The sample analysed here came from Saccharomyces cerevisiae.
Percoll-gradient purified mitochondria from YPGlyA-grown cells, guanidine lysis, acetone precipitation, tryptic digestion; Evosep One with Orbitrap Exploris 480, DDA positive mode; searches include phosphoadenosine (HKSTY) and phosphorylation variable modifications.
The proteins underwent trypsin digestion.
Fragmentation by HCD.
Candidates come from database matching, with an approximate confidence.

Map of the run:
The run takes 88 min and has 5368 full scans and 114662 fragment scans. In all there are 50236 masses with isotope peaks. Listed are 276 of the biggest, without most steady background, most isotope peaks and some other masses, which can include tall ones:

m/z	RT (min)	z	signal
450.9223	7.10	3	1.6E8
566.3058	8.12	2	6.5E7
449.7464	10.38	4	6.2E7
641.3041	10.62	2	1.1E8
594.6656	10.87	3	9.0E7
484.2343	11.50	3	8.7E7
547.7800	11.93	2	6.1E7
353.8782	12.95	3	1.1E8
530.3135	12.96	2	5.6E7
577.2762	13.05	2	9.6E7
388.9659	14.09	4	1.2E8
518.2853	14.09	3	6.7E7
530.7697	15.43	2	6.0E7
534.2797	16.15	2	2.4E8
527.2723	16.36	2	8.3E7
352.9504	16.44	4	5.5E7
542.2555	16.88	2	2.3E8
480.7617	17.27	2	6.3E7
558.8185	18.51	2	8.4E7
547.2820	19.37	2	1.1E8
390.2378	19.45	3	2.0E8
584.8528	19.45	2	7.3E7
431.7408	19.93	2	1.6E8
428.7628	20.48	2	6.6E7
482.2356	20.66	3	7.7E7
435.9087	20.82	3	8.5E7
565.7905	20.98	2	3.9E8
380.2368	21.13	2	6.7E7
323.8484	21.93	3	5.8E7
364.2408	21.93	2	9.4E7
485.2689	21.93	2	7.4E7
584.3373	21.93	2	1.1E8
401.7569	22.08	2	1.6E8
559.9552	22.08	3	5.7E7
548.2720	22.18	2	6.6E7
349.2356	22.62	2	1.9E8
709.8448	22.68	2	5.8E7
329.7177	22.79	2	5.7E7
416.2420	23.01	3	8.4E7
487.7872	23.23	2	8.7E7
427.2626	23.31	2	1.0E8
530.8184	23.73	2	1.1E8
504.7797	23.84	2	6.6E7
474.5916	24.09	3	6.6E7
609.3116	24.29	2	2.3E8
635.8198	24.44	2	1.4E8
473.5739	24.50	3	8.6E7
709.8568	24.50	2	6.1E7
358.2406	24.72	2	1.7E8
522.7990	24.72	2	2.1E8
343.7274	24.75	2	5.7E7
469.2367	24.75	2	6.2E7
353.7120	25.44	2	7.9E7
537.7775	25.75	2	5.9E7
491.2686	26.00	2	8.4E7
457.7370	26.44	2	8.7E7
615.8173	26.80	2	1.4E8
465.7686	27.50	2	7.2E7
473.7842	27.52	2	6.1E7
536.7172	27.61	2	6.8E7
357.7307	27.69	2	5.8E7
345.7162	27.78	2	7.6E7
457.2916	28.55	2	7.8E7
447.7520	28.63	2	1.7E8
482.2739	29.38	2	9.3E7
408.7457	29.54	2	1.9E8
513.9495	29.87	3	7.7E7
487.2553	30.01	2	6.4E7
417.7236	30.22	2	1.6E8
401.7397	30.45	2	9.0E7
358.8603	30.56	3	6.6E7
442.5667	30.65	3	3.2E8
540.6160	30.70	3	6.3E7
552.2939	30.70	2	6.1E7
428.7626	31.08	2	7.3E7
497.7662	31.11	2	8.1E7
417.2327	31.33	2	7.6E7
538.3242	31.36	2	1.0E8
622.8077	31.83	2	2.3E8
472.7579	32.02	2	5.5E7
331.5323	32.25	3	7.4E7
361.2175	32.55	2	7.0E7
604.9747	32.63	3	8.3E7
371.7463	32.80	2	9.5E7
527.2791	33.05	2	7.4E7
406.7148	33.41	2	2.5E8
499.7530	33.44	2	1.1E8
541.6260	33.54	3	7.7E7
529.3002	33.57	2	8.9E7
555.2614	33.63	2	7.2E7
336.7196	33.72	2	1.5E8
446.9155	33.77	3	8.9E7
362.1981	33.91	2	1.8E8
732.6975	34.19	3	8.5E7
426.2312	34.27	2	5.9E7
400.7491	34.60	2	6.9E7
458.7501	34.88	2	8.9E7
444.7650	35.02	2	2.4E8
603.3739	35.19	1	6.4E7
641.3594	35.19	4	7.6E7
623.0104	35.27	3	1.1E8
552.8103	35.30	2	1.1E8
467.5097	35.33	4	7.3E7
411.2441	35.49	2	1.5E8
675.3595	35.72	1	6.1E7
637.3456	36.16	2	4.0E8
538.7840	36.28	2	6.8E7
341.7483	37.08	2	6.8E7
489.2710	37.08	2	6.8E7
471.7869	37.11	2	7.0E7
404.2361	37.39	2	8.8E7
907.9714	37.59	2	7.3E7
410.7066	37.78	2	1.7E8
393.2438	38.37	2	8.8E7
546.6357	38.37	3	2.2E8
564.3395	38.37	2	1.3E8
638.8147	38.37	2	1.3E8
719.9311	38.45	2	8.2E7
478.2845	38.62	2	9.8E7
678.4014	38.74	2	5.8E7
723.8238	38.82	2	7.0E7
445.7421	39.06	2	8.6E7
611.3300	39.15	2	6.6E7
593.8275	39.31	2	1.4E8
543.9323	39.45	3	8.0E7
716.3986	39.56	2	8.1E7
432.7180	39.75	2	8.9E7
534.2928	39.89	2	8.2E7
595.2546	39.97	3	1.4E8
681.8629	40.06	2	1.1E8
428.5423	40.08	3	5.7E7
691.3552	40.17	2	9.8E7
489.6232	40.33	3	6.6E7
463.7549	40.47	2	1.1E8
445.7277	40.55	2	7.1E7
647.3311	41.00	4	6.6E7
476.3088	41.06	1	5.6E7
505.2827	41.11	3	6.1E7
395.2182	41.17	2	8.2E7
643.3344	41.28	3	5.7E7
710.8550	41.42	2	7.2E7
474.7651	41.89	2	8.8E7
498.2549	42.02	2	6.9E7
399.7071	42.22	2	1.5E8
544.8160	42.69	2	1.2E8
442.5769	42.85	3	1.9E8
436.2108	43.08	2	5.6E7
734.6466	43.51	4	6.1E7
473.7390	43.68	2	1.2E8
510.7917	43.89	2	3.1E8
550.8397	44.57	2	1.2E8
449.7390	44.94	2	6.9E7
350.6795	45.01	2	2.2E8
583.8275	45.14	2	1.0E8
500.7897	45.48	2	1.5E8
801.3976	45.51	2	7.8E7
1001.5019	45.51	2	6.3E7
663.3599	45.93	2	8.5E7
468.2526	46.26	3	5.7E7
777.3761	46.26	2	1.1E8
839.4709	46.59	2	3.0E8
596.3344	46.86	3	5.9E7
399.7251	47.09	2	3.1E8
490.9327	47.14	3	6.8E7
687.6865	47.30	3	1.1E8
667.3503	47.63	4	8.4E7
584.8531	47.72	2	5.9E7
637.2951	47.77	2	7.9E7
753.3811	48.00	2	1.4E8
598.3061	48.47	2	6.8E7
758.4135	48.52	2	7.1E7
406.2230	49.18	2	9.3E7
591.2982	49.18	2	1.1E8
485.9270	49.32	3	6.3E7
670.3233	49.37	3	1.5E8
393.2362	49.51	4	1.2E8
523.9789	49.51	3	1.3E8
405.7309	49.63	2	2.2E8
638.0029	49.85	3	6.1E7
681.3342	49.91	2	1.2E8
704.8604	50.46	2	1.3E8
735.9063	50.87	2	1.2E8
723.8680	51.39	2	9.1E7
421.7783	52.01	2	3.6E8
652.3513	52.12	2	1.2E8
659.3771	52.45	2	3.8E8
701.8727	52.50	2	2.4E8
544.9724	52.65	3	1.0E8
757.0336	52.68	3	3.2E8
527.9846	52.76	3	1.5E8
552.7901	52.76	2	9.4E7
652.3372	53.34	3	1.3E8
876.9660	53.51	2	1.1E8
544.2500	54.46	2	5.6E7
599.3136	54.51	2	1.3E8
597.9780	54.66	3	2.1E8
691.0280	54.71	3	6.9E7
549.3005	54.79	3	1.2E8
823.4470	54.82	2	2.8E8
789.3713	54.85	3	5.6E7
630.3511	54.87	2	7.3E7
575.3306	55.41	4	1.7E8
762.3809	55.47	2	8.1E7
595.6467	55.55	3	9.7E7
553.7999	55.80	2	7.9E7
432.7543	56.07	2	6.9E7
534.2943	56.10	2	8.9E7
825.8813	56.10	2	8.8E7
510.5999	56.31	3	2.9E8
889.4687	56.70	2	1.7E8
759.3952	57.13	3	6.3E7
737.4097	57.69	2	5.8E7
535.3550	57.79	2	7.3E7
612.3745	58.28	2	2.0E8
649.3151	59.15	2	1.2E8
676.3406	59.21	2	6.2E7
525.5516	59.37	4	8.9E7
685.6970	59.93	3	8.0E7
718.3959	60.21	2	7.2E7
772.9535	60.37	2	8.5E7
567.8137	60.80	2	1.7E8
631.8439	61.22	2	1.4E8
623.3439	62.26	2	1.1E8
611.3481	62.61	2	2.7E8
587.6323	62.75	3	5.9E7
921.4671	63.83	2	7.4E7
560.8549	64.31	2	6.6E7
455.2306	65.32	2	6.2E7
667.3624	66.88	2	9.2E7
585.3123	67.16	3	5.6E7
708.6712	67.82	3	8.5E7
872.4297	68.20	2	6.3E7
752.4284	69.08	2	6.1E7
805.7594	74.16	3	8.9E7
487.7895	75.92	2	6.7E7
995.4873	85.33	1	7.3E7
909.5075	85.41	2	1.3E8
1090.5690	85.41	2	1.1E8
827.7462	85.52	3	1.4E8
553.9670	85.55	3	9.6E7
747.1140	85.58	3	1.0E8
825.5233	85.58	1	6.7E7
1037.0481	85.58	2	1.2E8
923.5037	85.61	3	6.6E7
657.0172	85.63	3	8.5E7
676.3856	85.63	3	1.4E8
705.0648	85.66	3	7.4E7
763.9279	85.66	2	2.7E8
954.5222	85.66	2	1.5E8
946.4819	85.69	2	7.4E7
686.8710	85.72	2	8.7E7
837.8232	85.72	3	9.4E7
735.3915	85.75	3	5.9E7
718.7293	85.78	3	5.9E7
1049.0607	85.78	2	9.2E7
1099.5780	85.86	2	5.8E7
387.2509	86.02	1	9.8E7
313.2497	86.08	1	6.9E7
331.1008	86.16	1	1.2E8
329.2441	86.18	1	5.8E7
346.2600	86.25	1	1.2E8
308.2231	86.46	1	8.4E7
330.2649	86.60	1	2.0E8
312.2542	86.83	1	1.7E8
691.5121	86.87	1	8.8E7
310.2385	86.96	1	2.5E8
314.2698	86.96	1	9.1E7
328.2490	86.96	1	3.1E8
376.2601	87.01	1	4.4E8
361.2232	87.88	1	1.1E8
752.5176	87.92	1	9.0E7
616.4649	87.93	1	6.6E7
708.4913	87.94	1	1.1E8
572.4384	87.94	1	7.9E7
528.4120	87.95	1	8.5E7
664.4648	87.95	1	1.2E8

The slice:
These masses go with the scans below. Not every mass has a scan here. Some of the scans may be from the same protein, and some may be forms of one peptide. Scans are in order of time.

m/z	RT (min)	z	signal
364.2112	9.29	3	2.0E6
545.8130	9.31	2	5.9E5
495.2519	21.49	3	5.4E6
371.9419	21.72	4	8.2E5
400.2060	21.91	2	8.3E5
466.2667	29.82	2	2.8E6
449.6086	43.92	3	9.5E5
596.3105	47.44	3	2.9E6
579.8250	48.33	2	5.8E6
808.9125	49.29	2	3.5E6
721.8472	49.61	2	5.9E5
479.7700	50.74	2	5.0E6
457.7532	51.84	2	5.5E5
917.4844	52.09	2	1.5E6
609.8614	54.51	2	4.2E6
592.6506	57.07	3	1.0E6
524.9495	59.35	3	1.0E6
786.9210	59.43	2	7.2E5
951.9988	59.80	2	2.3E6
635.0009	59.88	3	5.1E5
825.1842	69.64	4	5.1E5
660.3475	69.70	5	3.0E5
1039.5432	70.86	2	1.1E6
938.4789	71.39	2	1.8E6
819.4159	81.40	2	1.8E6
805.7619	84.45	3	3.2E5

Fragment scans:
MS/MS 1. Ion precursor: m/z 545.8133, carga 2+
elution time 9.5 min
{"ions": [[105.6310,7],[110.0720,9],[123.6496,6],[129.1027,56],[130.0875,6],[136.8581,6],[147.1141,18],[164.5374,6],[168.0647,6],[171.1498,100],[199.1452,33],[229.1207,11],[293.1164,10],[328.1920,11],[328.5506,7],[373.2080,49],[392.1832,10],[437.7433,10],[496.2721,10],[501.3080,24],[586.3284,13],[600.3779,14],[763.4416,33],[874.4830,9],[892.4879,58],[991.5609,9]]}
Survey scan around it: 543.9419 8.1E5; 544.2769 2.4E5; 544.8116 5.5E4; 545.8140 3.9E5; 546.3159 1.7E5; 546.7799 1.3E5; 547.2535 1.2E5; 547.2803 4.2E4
Identified fragments: y1-H2O 129.1027, y1-NH3 130.0875, y1 147.1141, a2 171.1498, b2 199.1452, VE internal 229.1207, EY internal 293.1164, b3 328.1920, y3 373.2080, VEY internal 392.1832, y7-H2O(2+) 437.7433, y8(2+) 496.2721, y4 501.3080, y5 600.3779, y6 763.4416, y7-H2O 874.4830, y7 892.4879, y8 991.5609
Call: VVEYVKPEK
Estimated confidence: 0.99

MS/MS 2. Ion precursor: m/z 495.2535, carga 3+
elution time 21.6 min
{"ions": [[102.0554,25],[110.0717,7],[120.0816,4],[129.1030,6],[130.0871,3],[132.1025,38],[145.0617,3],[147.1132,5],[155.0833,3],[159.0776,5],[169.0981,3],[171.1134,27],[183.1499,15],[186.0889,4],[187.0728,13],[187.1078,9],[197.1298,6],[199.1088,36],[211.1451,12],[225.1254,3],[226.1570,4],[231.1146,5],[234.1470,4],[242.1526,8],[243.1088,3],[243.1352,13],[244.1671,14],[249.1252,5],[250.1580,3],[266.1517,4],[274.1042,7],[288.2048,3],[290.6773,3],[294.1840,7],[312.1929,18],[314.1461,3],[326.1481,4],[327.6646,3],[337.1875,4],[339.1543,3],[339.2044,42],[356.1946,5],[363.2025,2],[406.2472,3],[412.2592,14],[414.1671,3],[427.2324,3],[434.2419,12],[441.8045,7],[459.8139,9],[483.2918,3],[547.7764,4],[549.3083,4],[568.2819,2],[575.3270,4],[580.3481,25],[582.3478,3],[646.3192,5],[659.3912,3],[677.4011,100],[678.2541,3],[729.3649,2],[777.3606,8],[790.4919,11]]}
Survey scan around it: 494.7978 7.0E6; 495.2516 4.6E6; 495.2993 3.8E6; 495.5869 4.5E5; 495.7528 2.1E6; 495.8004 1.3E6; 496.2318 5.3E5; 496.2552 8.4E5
Identified fragments: a1 102.0554, imm. H 110.0717, imm. F 120.0816, y1-H2O 129.1030, y1-NH3 130.0871, y1 147.1132, y2 234.1470, a2 249.1252, y10(2+) 547.7764, y5 575.3270
Call: EFLGTHSHPLMSK
Estimated confidence: 0.85

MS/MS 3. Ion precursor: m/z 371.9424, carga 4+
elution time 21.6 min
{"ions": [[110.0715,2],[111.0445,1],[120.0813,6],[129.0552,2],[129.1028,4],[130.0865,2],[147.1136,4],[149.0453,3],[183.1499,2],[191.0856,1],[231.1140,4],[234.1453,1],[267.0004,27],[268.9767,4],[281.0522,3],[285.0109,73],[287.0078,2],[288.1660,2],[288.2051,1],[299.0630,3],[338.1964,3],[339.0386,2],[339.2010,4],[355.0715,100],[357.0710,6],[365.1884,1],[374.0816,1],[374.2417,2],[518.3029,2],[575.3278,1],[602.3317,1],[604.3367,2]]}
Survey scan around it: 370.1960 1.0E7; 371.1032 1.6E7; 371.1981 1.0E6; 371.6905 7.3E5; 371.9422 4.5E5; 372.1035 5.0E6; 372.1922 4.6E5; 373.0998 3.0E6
Identified fragments: imm. H 110.0715, imm. F 120.0813, y1-H2O 129.1028, y1-NH3 130.0865, y1 147.1136, y2 234.1453, y5(2+) 288.1660, y3 365.1884, y5 575.3278
Call: EFLGTHSHPLMSK at M+1
Estimated confidence: 0.80

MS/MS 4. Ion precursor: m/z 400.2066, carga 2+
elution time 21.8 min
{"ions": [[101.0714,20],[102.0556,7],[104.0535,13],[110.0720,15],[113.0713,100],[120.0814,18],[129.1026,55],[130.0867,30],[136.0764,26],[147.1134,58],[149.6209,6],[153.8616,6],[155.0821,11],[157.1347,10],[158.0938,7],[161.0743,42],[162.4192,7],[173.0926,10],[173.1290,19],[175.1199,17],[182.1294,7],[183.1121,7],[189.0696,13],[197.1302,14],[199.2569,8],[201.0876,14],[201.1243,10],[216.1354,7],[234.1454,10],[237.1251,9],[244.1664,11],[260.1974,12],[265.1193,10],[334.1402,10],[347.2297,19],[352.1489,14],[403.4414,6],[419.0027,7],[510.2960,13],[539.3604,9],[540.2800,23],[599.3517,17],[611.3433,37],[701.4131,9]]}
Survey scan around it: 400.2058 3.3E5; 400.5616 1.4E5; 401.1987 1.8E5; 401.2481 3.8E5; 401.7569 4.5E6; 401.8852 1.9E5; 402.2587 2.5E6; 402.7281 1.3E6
Identified fragments: imm. M 104.0535, y1-H2O 129.1026, y1-NH3 130.0867, imm. Y 136.0764, y1 147.1134, a2 161.0743, b2 189.0696, y2 260.1974, TYS-H2O internal 334.1402, y3 347.2297, TYS internal 352.1489, y4 510.2960, y5 611.3433
Call: GMTYSIK
Estimated confidence: 0.98

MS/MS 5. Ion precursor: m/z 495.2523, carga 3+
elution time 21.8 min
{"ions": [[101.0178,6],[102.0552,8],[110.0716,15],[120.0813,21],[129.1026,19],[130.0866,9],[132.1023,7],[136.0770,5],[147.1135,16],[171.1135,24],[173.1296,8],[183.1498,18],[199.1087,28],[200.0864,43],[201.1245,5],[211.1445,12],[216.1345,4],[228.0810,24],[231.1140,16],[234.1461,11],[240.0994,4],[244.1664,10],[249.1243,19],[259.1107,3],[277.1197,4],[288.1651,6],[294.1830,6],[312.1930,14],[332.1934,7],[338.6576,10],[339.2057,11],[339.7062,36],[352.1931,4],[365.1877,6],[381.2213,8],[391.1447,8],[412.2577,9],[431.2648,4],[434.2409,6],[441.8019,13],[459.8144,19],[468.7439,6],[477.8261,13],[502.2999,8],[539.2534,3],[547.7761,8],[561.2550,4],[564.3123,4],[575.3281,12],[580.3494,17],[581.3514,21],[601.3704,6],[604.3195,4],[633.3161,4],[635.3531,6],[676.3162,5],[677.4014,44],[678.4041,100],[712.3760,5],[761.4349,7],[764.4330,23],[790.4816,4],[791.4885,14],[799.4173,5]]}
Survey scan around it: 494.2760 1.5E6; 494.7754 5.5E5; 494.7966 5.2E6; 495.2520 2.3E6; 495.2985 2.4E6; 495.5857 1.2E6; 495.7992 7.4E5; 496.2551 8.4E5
Same precursor as scan 2 and at about the same time. Recurring here: scan 2's y1, y2, y5 and y10(2+).
Identified fragments: a1 102.0552, imm. H 110.0716, imm. F 120.0813, y1-H2O 129.1026, y1-NH3 130.0866, y1 147.1135, y2-H2O 216.1345, y2 234.1461, a2 249.1243, b2-H2O 259.1107, b2 277.1197, y5(2+) 288.1651, y3 365.1877, y8(2+) 468.7439, y10(2+) 547.7761, y5 575.3281, y11(2+) 604.3195, y7 799.4173
Call: EFLGTHSHPLMSK
Estimated confidence: 0.99

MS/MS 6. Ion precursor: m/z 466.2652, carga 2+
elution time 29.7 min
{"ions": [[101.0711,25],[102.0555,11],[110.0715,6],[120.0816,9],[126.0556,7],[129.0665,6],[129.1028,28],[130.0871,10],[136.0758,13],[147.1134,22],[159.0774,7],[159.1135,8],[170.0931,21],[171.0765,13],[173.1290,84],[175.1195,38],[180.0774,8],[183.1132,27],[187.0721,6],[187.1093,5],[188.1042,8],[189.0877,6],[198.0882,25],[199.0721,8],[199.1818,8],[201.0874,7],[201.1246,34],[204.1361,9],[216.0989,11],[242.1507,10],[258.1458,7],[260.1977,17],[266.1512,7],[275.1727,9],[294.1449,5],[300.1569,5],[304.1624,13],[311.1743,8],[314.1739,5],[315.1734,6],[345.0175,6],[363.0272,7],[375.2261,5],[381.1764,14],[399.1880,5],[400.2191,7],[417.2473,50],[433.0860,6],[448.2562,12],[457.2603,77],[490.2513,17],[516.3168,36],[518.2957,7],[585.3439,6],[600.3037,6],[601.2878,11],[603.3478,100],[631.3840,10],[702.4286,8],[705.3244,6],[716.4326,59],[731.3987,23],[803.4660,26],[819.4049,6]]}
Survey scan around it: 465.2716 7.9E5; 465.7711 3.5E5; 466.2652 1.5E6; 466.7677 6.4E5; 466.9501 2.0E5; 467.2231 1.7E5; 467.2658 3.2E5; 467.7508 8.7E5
Identified fragments: a1 101.0711, imm. E 102.0555, SV-CO internal 159.1135, SL-CO internal 173.1290, y1 175.1195, SL-H2O internal 183.1132, SV internal 187.1093, a2 188.1042, b2-H2O 198.0882, b2-NH3 199.0721, SL internal 201.1246, b2 216.0989, y2 304.1624, b3-H2O 311.1743, b4-NH3 399.1880, y3-NH3 400.2191, y3 417.2473, precursor-H2O(2+) 457.2603, y4 516.3168, y5 603.3478, y6 716.4326, y7 803.4660
Call: QSLSVLER
Estimated confidence: 0.99

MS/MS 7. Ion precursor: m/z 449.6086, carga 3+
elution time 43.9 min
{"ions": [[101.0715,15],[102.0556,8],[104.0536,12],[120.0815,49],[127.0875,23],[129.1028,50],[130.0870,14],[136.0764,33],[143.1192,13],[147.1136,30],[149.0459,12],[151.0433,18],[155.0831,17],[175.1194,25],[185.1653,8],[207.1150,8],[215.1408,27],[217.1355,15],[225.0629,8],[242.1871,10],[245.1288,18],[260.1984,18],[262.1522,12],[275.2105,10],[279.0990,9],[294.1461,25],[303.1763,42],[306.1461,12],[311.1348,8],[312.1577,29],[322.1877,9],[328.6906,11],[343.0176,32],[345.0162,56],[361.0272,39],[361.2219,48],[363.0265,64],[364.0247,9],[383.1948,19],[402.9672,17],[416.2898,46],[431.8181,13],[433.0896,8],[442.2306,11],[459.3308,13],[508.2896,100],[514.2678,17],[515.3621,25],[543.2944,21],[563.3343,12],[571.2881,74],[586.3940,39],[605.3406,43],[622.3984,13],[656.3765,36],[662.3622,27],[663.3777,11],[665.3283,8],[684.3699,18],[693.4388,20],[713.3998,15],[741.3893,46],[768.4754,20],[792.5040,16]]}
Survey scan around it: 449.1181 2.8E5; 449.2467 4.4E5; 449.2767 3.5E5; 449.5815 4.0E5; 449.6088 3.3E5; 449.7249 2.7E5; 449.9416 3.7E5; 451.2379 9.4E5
Identified fragments: imm. Q 101.0715, imm. E 102.0556, y1-H2O 129.1028, y1-NH3 130.0870, imm. Y 136.0764, y1 147.1136, a2 215.1408, y2 275.2105, b4 442.2306, y4 459.3308, y5 622.3984, y6 693.4388, y7 792.5040
Call: LEQALVAYALKK
Estimated confidence: 0.90
Probably mixed in: ERLDGLGPFVSR/3 at m/z 449.25, with y1 175.1194, y2 262.1522, y3 361.2219, y4 508.2896, b4 514.2678, b5 571.2881, b6 684.3699

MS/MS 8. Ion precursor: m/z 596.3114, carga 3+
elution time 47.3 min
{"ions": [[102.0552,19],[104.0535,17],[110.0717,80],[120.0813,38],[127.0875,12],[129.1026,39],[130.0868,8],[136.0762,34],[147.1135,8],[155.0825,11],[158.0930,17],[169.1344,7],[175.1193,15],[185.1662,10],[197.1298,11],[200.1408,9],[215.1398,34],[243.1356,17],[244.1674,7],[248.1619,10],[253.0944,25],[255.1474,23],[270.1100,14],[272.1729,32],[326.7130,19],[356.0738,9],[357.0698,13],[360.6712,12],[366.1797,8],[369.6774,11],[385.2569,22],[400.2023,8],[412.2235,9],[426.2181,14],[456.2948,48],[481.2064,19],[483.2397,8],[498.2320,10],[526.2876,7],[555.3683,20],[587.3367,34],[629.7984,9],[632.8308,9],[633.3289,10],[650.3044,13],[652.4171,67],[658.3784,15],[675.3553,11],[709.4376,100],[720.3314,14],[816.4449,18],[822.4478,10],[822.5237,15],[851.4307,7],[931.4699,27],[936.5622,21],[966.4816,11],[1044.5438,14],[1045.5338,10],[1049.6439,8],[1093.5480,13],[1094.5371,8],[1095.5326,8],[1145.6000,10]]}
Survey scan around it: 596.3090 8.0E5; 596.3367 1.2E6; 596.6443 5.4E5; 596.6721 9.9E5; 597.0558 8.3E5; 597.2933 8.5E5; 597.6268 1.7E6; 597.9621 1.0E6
Identified fragments: imm. E 102.0552, imm. M 104.0535, imm. H 110.0717, imm. Y 136.0762, y1-NH3 158.0930, y1 175.1193, a2 215.1398, b2 243.1356, y2-NH3 255.1474, y2 272.1729, y3 385.2569, YVH internal 400.2023, y4 456.2948, y5 587.3367, y12-H2O(2+) 632.8308, y12-NH3(2+) 633.3289, y6 658.3784, y8 816.4449, y9 931.4699, y10 1044.5438, y11 1145.6000
Call: LEYVHTLN(deam)GTAMAIPR
Estimated confidence: 0.99

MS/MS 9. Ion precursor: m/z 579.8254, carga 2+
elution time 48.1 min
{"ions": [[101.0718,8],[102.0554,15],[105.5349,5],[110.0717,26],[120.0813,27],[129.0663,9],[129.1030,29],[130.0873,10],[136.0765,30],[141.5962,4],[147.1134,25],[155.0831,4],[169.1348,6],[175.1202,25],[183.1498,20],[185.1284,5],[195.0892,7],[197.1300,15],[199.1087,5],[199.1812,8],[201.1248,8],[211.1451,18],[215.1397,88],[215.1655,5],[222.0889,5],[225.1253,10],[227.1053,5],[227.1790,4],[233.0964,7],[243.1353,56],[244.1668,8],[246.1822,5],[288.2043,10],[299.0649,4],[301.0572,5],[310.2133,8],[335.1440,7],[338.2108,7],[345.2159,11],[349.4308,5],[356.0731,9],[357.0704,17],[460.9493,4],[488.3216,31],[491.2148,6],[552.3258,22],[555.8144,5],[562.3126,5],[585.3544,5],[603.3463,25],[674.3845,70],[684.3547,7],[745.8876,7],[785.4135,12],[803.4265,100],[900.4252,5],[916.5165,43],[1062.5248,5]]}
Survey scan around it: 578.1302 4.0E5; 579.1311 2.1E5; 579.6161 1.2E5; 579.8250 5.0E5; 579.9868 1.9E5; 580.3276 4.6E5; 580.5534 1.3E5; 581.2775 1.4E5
Identified fragments: a1 102.0554, y1 175.1202, SI internal 201.1248, a2 215.1397, b2-H2O 225.1253, b2 243.1353, y2 288.2043, b3-H2O 338.2108, y4 488.3216, y5 603.3463, y6 674.3845, y7-H2O 785.4135, y7 803.4265, y8 916.5165
Call: ELIEADSIIR
Estimated confidence: 0.99

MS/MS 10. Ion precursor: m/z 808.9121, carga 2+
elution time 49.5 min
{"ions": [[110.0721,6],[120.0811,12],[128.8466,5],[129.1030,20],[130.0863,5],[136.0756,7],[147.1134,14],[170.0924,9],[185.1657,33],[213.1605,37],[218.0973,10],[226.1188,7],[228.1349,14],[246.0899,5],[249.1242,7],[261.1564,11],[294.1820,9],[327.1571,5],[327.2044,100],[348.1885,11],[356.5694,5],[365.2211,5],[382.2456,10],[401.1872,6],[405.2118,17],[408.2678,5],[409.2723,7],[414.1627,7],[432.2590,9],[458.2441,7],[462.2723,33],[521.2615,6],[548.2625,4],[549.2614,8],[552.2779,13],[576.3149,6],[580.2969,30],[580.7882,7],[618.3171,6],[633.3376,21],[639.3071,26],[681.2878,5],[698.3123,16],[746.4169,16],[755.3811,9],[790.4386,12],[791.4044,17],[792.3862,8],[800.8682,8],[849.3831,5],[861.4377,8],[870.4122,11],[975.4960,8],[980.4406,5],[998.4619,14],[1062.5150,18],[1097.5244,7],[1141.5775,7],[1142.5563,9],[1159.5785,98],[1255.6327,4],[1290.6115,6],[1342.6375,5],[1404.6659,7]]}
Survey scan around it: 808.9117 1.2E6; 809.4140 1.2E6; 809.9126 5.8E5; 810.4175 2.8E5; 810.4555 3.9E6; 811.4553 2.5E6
Identified fragments: imm. F 120.0811, y1-H2O 129.1030, y1-NH3 130.0863, y1 147.1134, a2 185.1657, b2 213.1605, NM-CO internal 218.0973, LN internal 228.1349, NM internal 246.0899, y2 294.1820, b3 327.2044, y3-NH3 348.1885, y3 365.2211, PSND internal 414.1627, b4 458.2441, y4 462.2723, y5 576.3149, y11(2+) 580.2969, y6 633.3376, y7 746.4169, y8 861.4377, y9 975.4960, y10 1062.5150, y11-H2O 1141.5775, y11-NH3 1142.5563, y11 1159.5785, y12 1290.6115, y13 1404.6659
Call: VLNMPSNDLGNPAFK
Estimated confidence: 0.99

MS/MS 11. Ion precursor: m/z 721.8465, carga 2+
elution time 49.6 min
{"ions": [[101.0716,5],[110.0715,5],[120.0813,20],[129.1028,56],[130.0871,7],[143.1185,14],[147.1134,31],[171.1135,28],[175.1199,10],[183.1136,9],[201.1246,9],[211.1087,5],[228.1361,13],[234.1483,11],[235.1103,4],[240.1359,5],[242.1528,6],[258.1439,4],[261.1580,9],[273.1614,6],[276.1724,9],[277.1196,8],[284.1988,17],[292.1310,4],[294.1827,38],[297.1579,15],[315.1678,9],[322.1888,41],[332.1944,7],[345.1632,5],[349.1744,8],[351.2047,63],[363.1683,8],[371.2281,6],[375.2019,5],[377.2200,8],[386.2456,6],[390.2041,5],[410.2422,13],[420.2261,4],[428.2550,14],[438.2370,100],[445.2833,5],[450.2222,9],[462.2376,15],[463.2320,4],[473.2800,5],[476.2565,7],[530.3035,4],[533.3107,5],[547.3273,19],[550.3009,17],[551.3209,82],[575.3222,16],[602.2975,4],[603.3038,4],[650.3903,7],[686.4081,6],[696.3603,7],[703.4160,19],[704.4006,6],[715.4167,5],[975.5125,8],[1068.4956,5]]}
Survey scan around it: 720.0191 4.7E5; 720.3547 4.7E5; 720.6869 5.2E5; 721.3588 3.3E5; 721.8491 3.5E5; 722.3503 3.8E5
Identified fragments: imm. Q 101.0716, imm. F 120.0813, y1-H2O 129.1028, y1-NH3 130.0871, y1 147.1134, b2-NH3 211.1087, b2 228.1361, y2 234.1483, y3 349.1744, b3 375.2019, y4 450.2222, y6 696.3603, y9 1068.4956
Call: LNFDQEFVTN(deam)SK
Estimated confidence: 0.90

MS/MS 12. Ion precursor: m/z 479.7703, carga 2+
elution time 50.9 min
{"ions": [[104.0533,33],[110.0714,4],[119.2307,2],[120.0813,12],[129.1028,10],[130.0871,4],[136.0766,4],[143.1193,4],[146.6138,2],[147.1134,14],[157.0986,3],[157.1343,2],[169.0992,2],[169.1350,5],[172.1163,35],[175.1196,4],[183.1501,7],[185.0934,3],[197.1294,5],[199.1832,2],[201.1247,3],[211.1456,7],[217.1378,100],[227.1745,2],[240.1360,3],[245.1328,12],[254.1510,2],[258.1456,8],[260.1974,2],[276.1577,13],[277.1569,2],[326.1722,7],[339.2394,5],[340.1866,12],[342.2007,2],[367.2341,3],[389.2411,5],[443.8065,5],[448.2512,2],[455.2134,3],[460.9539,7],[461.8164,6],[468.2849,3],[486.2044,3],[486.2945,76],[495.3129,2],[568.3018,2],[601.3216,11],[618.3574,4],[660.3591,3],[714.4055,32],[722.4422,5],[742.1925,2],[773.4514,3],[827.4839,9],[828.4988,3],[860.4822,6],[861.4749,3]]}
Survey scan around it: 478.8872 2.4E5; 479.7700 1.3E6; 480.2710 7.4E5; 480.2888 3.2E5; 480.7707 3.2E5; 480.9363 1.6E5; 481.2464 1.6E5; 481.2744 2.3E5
Identified fragments: imm. M 104.0533, y1-H2O 129.1028, y1-NH3 130.0871, y1 147.1134, PL-CO internal 183.1501, IL-CO internal 199.1832, PL internal 211.1456, a2 217.1378, IL internal 227.1745, b2 245.1328, y2-H2O 258.1456, y2 276.1577, LDP internal 326.1722, PLE internal 340.1866, ILD internal 342.2007, y3 389.2411, DPLE internal 455.2134, y4-H2O 468.2849, y4 486.2945, y5 601.3216, y6 714.4055, y7 827.4839
Call: MILDPLEK
Estimated confidence: 0.99

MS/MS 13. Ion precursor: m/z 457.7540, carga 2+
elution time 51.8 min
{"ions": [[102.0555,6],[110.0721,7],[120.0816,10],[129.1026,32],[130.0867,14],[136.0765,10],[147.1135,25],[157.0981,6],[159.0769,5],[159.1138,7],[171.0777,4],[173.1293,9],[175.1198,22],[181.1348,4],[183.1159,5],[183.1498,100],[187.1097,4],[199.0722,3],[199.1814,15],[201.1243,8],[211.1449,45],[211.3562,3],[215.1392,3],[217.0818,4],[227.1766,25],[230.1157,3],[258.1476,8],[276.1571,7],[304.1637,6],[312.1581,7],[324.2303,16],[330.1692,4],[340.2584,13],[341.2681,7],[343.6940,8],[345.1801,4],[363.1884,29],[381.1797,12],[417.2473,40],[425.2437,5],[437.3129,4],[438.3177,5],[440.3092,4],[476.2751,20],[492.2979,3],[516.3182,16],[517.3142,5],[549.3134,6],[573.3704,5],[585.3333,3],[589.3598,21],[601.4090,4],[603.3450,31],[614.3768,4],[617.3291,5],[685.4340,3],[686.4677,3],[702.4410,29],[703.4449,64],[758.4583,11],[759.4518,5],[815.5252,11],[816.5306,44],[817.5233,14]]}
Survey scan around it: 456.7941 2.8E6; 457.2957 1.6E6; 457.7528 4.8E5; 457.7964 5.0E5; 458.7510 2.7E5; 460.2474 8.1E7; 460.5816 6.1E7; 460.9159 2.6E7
Relative to scan 6, the neutral mass is about 17.02 Da lighter. Recurring here: scan 6's y1, y2, y3, y4 and y5. Shifted by that mass: scan 6's b2 to 199.0722.
Identified fragments: imm. E 102.0555, a2 171.0777, y1 175.1198, b2 199.0722, y2 304.1637, b3 312.1581, b4-H2O 381.1797, y3 417.2473, y4 516.3182, y5-H2O 585.3333, y5 603.3450
Call: (pyro)-QSLSVLER
Estimated confidence: 0.99

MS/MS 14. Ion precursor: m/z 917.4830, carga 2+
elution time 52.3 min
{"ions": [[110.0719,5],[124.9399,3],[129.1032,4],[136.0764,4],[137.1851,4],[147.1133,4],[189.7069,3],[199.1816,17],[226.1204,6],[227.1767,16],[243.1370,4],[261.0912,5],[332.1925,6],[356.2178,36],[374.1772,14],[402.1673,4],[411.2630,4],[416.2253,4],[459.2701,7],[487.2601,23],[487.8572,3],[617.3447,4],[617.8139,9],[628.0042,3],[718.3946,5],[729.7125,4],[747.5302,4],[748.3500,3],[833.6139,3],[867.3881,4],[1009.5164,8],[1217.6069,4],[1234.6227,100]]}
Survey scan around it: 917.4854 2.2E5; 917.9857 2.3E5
Identified fragments: imm. Y 136.0764, a2 199.1816, PQ internal 226.1204, b2 227.1767, IE internal 243.1370, EM internal 261.0912, b3 356.2178, IEM internal 374.1772, b4 487.2601, y5 617.3447, y10(2+) 617.8139, y6 718.3946, y8 1009.5164, b10 1217.6069, y10 1234.6227
Call: IIEMIPQYQTSIQNR
Estimated confidence: 0.99

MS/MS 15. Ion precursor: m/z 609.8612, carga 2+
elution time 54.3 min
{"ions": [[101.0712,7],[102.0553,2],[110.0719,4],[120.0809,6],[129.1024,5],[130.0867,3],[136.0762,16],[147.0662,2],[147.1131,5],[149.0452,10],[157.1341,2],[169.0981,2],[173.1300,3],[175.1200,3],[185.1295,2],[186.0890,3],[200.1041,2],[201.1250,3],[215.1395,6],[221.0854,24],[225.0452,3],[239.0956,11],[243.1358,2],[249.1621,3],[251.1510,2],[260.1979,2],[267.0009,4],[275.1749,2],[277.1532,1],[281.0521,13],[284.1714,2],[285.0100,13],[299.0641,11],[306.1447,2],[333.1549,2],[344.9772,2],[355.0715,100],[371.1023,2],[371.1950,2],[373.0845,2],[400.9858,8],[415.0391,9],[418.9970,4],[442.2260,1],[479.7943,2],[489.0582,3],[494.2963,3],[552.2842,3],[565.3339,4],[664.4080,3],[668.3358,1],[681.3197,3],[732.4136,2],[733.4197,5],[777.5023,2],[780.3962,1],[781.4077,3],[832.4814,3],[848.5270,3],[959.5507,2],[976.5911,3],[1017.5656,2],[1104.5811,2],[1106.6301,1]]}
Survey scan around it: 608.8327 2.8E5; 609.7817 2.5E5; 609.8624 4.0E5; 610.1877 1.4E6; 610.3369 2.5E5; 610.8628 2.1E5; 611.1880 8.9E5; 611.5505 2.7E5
Compared with scan 7, the neutral mass is about 128.10 Da lighter. Recurring here: scan 7's b4 and y1. Shifted by that mass: that scan's y5 to 494.2963 (y4 here), y6 to 565.3339 (y5 here), y7 to 664.4080 (y6 here).
Identified fragments: imm. Q 101.0712, imm. E 102.0553, y1-H2O 129.1024, y1-NH3 130.0867, imm. Y 136.0762, y1 147.1131, a2 215.1395, b2 243.1358, y2 260.1979, b3 371.1950, b4 442.2260, y4 494.2963, y5 565.3339, y6 664.4080, y7 777.5023, y8 848.5270, y9-NH3 959.5507, y9 976.5911
Call: LEQALVAYALK
Estimated confidence: 0.99

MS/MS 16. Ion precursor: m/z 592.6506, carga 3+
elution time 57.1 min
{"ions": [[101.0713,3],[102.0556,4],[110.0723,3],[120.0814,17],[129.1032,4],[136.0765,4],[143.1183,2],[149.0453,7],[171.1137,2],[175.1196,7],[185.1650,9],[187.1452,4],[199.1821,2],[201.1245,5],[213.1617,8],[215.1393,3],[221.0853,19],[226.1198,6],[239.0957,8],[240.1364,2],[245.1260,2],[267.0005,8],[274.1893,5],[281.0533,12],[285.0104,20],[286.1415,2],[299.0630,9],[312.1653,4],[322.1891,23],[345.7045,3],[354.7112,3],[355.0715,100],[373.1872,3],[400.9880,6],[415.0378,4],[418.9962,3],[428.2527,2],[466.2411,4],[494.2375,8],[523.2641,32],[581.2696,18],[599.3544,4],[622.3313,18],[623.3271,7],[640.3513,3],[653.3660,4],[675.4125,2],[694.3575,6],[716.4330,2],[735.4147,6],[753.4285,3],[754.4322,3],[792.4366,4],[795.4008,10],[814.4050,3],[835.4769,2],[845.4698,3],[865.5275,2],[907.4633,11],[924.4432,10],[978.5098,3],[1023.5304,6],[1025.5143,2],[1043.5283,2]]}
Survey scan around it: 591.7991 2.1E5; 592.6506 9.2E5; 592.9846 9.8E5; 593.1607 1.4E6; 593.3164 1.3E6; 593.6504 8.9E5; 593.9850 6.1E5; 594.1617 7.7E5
Identified fragments: a1 101.0713, imm. E 102.0556, imm. F 120.0814, y1 175.1196, b2-NH3 240.1364, b6-NH3(2+) 312.1653, y2 322.1891, NTLV internal 428.2527, y4 494.2375, y5 581.2696, b6-H2O 622.3313, b6 640.3513, y6 694.3575, b7-H2O 735.4147, b7 753.4285, y7 795.4008, b8-NH3 835.4769, y8 924.4432
Call: QKAPNTLVETLSGDFR
Estimated confidence: 0.99

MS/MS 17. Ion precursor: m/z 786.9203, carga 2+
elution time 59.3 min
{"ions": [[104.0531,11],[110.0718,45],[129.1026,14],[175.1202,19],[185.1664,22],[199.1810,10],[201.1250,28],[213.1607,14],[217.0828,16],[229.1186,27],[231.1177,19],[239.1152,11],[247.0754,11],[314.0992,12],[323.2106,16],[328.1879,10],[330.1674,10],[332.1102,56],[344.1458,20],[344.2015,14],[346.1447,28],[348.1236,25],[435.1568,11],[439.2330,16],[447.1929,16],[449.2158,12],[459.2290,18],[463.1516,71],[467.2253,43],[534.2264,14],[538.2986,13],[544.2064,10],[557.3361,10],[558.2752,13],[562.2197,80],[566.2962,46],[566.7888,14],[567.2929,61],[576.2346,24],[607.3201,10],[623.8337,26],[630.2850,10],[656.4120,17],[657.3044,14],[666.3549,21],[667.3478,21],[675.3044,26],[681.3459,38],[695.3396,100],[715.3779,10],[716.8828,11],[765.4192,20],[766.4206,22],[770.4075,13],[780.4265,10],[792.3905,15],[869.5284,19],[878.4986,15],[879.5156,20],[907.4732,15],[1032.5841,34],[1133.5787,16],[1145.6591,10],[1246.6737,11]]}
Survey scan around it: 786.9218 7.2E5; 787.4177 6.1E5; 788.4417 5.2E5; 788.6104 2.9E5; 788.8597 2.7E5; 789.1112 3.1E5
Identified fragments: imm. H 110.0718, y1-H2O 129.1026, a2 185.1664, b2 213.1607, b10-H2O(2+) 566.7888, y5 666.3549, a6 667.3478, b6 695.3396, y7 878.4986, b8 907.4732
Call: VLTHEDVLNEYLK
Estimated confidence: 0.90

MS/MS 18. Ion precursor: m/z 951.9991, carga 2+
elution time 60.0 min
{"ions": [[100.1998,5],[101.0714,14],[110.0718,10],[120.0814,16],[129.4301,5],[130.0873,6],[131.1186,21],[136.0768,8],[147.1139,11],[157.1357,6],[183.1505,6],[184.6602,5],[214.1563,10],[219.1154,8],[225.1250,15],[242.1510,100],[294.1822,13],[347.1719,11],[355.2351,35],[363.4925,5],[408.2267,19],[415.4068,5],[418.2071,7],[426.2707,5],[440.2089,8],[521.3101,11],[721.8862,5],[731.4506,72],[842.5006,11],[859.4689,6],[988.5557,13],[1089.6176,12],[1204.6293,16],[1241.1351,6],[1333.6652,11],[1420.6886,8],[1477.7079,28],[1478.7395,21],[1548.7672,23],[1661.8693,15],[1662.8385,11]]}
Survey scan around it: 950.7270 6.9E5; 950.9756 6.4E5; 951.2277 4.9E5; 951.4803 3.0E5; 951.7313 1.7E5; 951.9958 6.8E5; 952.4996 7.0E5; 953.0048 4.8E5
Identified fragments: imm. Q 101.0714, imm. F 120.0814, y1-NH3 130.0873, y1 147.1139, a2 214.1563, b2-NH3 225.1250, b2 242.1510, y2 294.1822, b3 355.2351, y3 408.2267, b4 426.2707, y4 521.3101, y6 731.4506, y8 988.5557, y10 1204.6293, y11 1333.6652, y12 1420.6886, y13 1477.7079, b14-NH3 1478.7395, y14 1548.7672, y15 1661.8693
Call: IQLAGSEDTEQPLLNFK
Estimated confidence: 0.99

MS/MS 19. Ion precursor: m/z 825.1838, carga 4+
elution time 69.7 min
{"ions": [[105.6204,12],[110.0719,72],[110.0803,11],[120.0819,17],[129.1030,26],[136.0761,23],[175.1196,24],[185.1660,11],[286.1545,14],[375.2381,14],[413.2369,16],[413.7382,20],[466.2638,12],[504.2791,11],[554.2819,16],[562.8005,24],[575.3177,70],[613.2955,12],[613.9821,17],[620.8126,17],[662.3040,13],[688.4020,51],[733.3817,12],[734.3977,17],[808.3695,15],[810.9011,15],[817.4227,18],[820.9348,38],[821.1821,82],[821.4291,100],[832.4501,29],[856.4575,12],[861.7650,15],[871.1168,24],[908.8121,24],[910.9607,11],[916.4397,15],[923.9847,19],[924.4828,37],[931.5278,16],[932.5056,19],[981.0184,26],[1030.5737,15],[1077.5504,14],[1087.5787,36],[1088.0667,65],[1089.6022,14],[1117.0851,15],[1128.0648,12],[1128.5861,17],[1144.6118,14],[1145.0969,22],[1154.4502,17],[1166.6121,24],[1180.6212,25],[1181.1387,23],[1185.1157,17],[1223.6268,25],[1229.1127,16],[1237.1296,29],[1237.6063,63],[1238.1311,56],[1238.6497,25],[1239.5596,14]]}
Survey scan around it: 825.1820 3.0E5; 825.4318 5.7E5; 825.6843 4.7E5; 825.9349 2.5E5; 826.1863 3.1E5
Identified fragments: imm. H 110.0719, imm. Y 136.0761, y1 175.1196, y3 375.2381, y7(2+) 413.2369, b8(2+) 466.2638, y4 504.2791, y11-NH3(2+) 554.2819, y11(2+) 562.8005, y5 575.3177, y6 688.4020, b6 733.3817, precursor-NH3(4+) 820.9348, precursor-NH3(4+)+i 821.1821, precursor-NH3(4+)+2i 821.4291, b7 832.4501, y17-NH3(2+) 910.9607, b16(2+) 923.9847, b16(2+)+i 924.4828, b8 931.5278, b19(2+) 1087.5787, b21(2+) 1144.6118, b23(2+) 1237.1296
Call: RWGLGYVVLTTVDRDDLVDGGANHLAETVR
Estimated confidence: 0.90

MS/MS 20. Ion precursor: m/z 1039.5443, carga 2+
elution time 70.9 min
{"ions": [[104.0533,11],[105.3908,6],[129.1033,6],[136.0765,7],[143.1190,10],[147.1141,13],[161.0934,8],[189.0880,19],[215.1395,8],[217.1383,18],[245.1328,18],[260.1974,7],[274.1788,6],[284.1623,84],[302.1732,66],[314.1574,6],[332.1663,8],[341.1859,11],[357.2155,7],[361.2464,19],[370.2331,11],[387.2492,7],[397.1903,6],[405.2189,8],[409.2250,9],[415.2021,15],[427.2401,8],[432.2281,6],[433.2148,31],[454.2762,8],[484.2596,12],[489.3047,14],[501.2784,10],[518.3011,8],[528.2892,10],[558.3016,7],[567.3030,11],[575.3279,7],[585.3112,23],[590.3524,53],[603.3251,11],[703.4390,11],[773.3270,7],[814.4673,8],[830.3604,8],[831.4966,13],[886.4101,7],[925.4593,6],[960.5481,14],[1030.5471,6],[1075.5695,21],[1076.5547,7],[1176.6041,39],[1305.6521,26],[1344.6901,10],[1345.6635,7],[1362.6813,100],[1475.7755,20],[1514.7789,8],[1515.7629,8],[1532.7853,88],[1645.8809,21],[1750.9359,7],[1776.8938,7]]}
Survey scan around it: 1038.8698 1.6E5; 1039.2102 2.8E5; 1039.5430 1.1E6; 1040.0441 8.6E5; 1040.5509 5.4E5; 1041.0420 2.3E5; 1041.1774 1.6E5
Identified fragments: imm. M 104.0533, y1-H2O 129.1033, y1 147.1141, a2 161.0934, b2 189.0880, IT internal 215.1395, IM-CO internal 217.1383, IM internal 245.1328, y2 260.1974, a3 274.1788, b3-H2O 284.1623, b3 302.1732, SIM-H2O internal 314.1574, SIM internal 332.1663, y3 361.2464, a4 405.2189, b4-H2O 415.2021, b4 433.2148, y4 489.3047, b5-H2O 528.2892, a6 575.3279, b6-H2O 585.3112, y5 590.3524, b6 603.3251, y6 703.4390, y7-NH3 814.4673, y7 831.4966, y8 960.5481, precursor-H2O(2+) 1030.5471, y9 1075.5695, y10 1176.6041, y11 1305.6521, y12-H2O 1344.6901, y12-NH3 1345.6635, y12 1362.6813, y13 1475.7755, y14-H2O 1514.7789, y14-NH3 1515.7629, y14 1532.7853, y15 1645.8809, y16 1776.8938
Call: TSIMLGLGETDEQITQTLK
Estimated confidence: 0.99

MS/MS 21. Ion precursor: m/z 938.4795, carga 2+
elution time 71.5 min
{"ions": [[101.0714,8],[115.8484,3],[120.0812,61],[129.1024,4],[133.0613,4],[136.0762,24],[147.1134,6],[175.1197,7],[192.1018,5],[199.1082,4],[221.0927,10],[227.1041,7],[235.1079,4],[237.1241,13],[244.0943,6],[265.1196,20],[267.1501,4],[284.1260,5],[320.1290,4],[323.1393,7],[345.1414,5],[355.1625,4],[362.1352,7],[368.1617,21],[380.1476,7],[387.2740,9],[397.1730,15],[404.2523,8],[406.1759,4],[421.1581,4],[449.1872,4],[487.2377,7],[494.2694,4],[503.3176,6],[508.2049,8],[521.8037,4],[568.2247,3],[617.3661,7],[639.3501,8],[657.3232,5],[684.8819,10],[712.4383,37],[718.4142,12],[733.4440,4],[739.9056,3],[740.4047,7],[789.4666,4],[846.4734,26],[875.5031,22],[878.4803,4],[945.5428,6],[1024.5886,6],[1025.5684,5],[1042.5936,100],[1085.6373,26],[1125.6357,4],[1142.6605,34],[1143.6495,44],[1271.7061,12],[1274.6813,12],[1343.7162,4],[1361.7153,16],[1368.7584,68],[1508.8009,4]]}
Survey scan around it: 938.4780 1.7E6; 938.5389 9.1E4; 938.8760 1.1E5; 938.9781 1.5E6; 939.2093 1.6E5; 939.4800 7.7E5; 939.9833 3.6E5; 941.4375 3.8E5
Identified fragments: imm. F 120.0812, y1-H2O 129.1024, imm. Y 136.0762, y1 147.1134, TP internal 199.1082, b2 221.0927, FS internal 235.1079, SMT internal 320.1290, b3 368.1617, y4 404.2523, y5 503.3176, y11(2+) 521.8037, y6 617.3661, y7 718.4142, y9 846.4734, y10 945.5428, y11-H2O 1024.5886, y11-NH3 1025.5684, y11 1042.5936, y12-H2O 1125.6357, y12 1143.6495, y13 1274.6813, y14-H2O 1343.7162, y14 1361.7153, y15 1508.8009
Call: YGFFSMTPVGATNVGSIK
Estimated confidence: 0.90
Probably mixed in: YTDQPEGPIYPLDVLR/2 at m/z 938.48, with y1 175.1197, b2 265.1196, b3 380.1476, y3 387.2740, b4 508.2049, y6 712.4383, y7 875.5031, y9 1085.6373, y10 1142.6605, y11 1271.7061, y12 1368.7584

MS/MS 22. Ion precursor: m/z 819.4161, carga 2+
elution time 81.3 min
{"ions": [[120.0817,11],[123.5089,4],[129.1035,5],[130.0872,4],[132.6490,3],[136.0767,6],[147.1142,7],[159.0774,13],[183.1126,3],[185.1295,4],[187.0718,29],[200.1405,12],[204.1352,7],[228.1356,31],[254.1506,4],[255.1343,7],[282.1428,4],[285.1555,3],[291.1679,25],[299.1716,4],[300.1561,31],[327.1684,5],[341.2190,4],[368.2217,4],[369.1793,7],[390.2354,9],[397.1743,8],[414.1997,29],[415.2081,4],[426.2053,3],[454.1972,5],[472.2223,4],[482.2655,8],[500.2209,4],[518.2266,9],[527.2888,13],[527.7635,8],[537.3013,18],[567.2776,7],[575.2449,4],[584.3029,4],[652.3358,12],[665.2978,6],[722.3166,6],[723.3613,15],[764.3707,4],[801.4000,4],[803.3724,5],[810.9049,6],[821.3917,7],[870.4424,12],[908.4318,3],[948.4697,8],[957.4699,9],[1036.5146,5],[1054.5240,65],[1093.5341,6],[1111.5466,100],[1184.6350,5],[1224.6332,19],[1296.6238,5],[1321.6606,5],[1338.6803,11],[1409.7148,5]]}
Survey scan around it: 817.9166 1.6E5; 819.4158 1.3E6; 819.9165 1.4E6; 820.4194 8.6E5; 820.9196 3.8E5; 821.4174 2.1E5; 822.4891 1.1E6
Identified fragments: imm. F 120.0817, y1-H2O 129.1035, y1-NH3 130.0872, y1 147.1142, a2 159.0774, AL internal 185.1295, b2 187.0718, LN-CO internal 200.1405, y2 204.1352, LN internal 228.1356, b3-H2O 282.1428, NLG internal 285.1555, y3 291.1679, ALN internal 299.1716, b3 300.1561, LNL internal 341.2190, y4 390.2354, b4-NH3 397.1743, b4 414.1997, PSFAD internal 518.2266, b5 527.2888, y10(2+) 527.7635, y5 537.3013, b6-NH3 567.2776, b6 584.3029, y6 652.3358, PSFADF internal 665.2978, y7 723.3613, precursor-NH3(2+) 810.9049, y8 870.4424, y9 957.4699, y10-H2O 1036.5146, y10 1054.5240, y11-H2O 1093.5341, y11 1111.5466, y12 1224.6332, y13-NH3 1321.6606, y13 1338.6803
Call: DALNLGPSFADFVSGK
Estimated confidence: 0.99

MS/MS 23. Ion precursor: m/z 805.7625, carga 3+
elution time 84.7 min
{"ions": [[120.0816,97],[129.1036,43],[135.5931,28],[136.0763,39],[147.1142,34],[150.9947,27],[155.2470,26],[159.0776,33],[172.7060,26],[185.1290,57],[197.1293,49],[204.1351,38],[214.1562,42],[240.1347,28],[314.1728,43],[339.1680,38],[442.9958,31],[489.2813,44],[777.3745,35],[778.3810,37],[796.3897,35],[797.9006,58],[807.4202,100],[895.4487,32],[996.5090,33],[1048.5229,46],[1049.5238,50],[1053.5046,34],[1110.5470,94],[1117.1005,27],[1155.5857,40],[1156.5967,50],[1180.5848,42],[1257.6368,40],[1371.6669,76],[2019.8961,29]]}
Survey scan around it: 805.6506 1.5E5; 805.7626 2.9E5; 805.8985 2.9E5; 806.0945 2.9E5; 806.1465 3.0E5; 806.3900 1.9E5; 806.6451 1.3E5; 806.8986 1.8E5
Identified fragments: nothing assigned
Call: no confident match

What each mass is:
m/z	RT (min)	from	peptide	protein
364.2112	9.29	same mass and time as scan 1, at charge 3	VVEYVKPEK	LIP5
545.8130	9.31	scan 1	VVEYVKPEK	LIP5
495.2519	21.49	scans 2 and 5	EFLGTHSHPLMSK	PSD1
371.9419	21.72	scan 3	EFLGTHSHPLMSK at M+1 (uncertain)	PSD1, if the peptide is right
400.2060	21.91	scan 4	GMTYSIK	PSD1
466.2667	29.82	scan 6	QSLSVLER	LIP5
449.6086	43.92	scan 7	LEQALVAYALKK	DIA4
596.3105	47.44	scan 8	LEYVHTLN(deam)GTAMAIPR	DIA4
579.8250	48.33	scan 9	ELIEADSIIR	DIA4
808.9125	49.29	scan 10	VLNMPSNDLGNPAFK	DIA4
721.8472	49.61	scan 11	LNFDQEFVTN(deam)SK	PSD1
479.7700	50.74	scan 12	MILDPLEK	LIP5
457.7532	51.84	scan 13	(pyro)-QSLSVLER	LIP5
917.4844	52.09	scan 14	IIEMIPQYQTSIQNR	DIA4
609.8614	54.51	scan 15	LEQALVAYALK	DIA4
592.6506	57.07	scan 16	QKAPNTLVETLSGDFR	LIP5
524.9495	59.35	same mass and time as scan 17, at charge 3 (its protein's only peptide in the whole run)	VLTHEDVLNEYLK	PRP40 (rests on one peptide)
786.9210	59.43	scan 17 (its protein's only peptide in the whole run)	VLTHEDVLNEYLK	PRP40 (rests on one peptide)
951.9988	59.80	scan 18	IQLAGSEDTEQPLLNFK	PSD1
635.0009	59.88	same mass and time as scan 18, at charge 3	IQLAGSEDTEQPLLNFK	PSD1
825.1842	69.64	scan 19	RWGLGYVVLTTVDRDDLVDGGANHLAETVR	LIP5
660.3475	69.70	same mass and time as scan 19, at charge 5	RWGLGYVVLTTVDRDDLVDGGANHLAETVR	LIP5
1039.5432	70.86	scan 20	TSIMLGLGETDEQITQTLK	LIP5
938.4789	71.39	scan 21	YGFFSMTPVGATNVGSIK	PSD1
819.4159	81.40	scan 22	DALNLGPSFADFVSGK	LIP5
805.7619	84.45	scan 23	unlabelled	-

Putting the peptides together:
- Scans 1, 6, 12, 13, 16, 19, 20 and 22: 7 peptides of Lipoyl synthase, mitochondrial (LIP5, P32875). These scans cover residues 83-98, 102-109, 213-242, 246-261, 301-308, 320-338 and 363-371 of its 414 residues.
- Scans 2, 4, 5, 11, 18 and 21: 5 peptides of Phosphatidylserine decarboxylase proenzyme 1, mitochondrial (PSD1, P39006). These scans cover residues 231-250, 273-289 and 394-423 of its 500 residues. Scan 3 may belong here too.
- Scans 7, 8, 9, 10, 14 and 15: 6 peptides of Serine--tRNA ligase, mitochondrial (DIA4, P38705). These scans cover residues 26-50, 191-202, 341-355 and 398-413 of its 446 residues.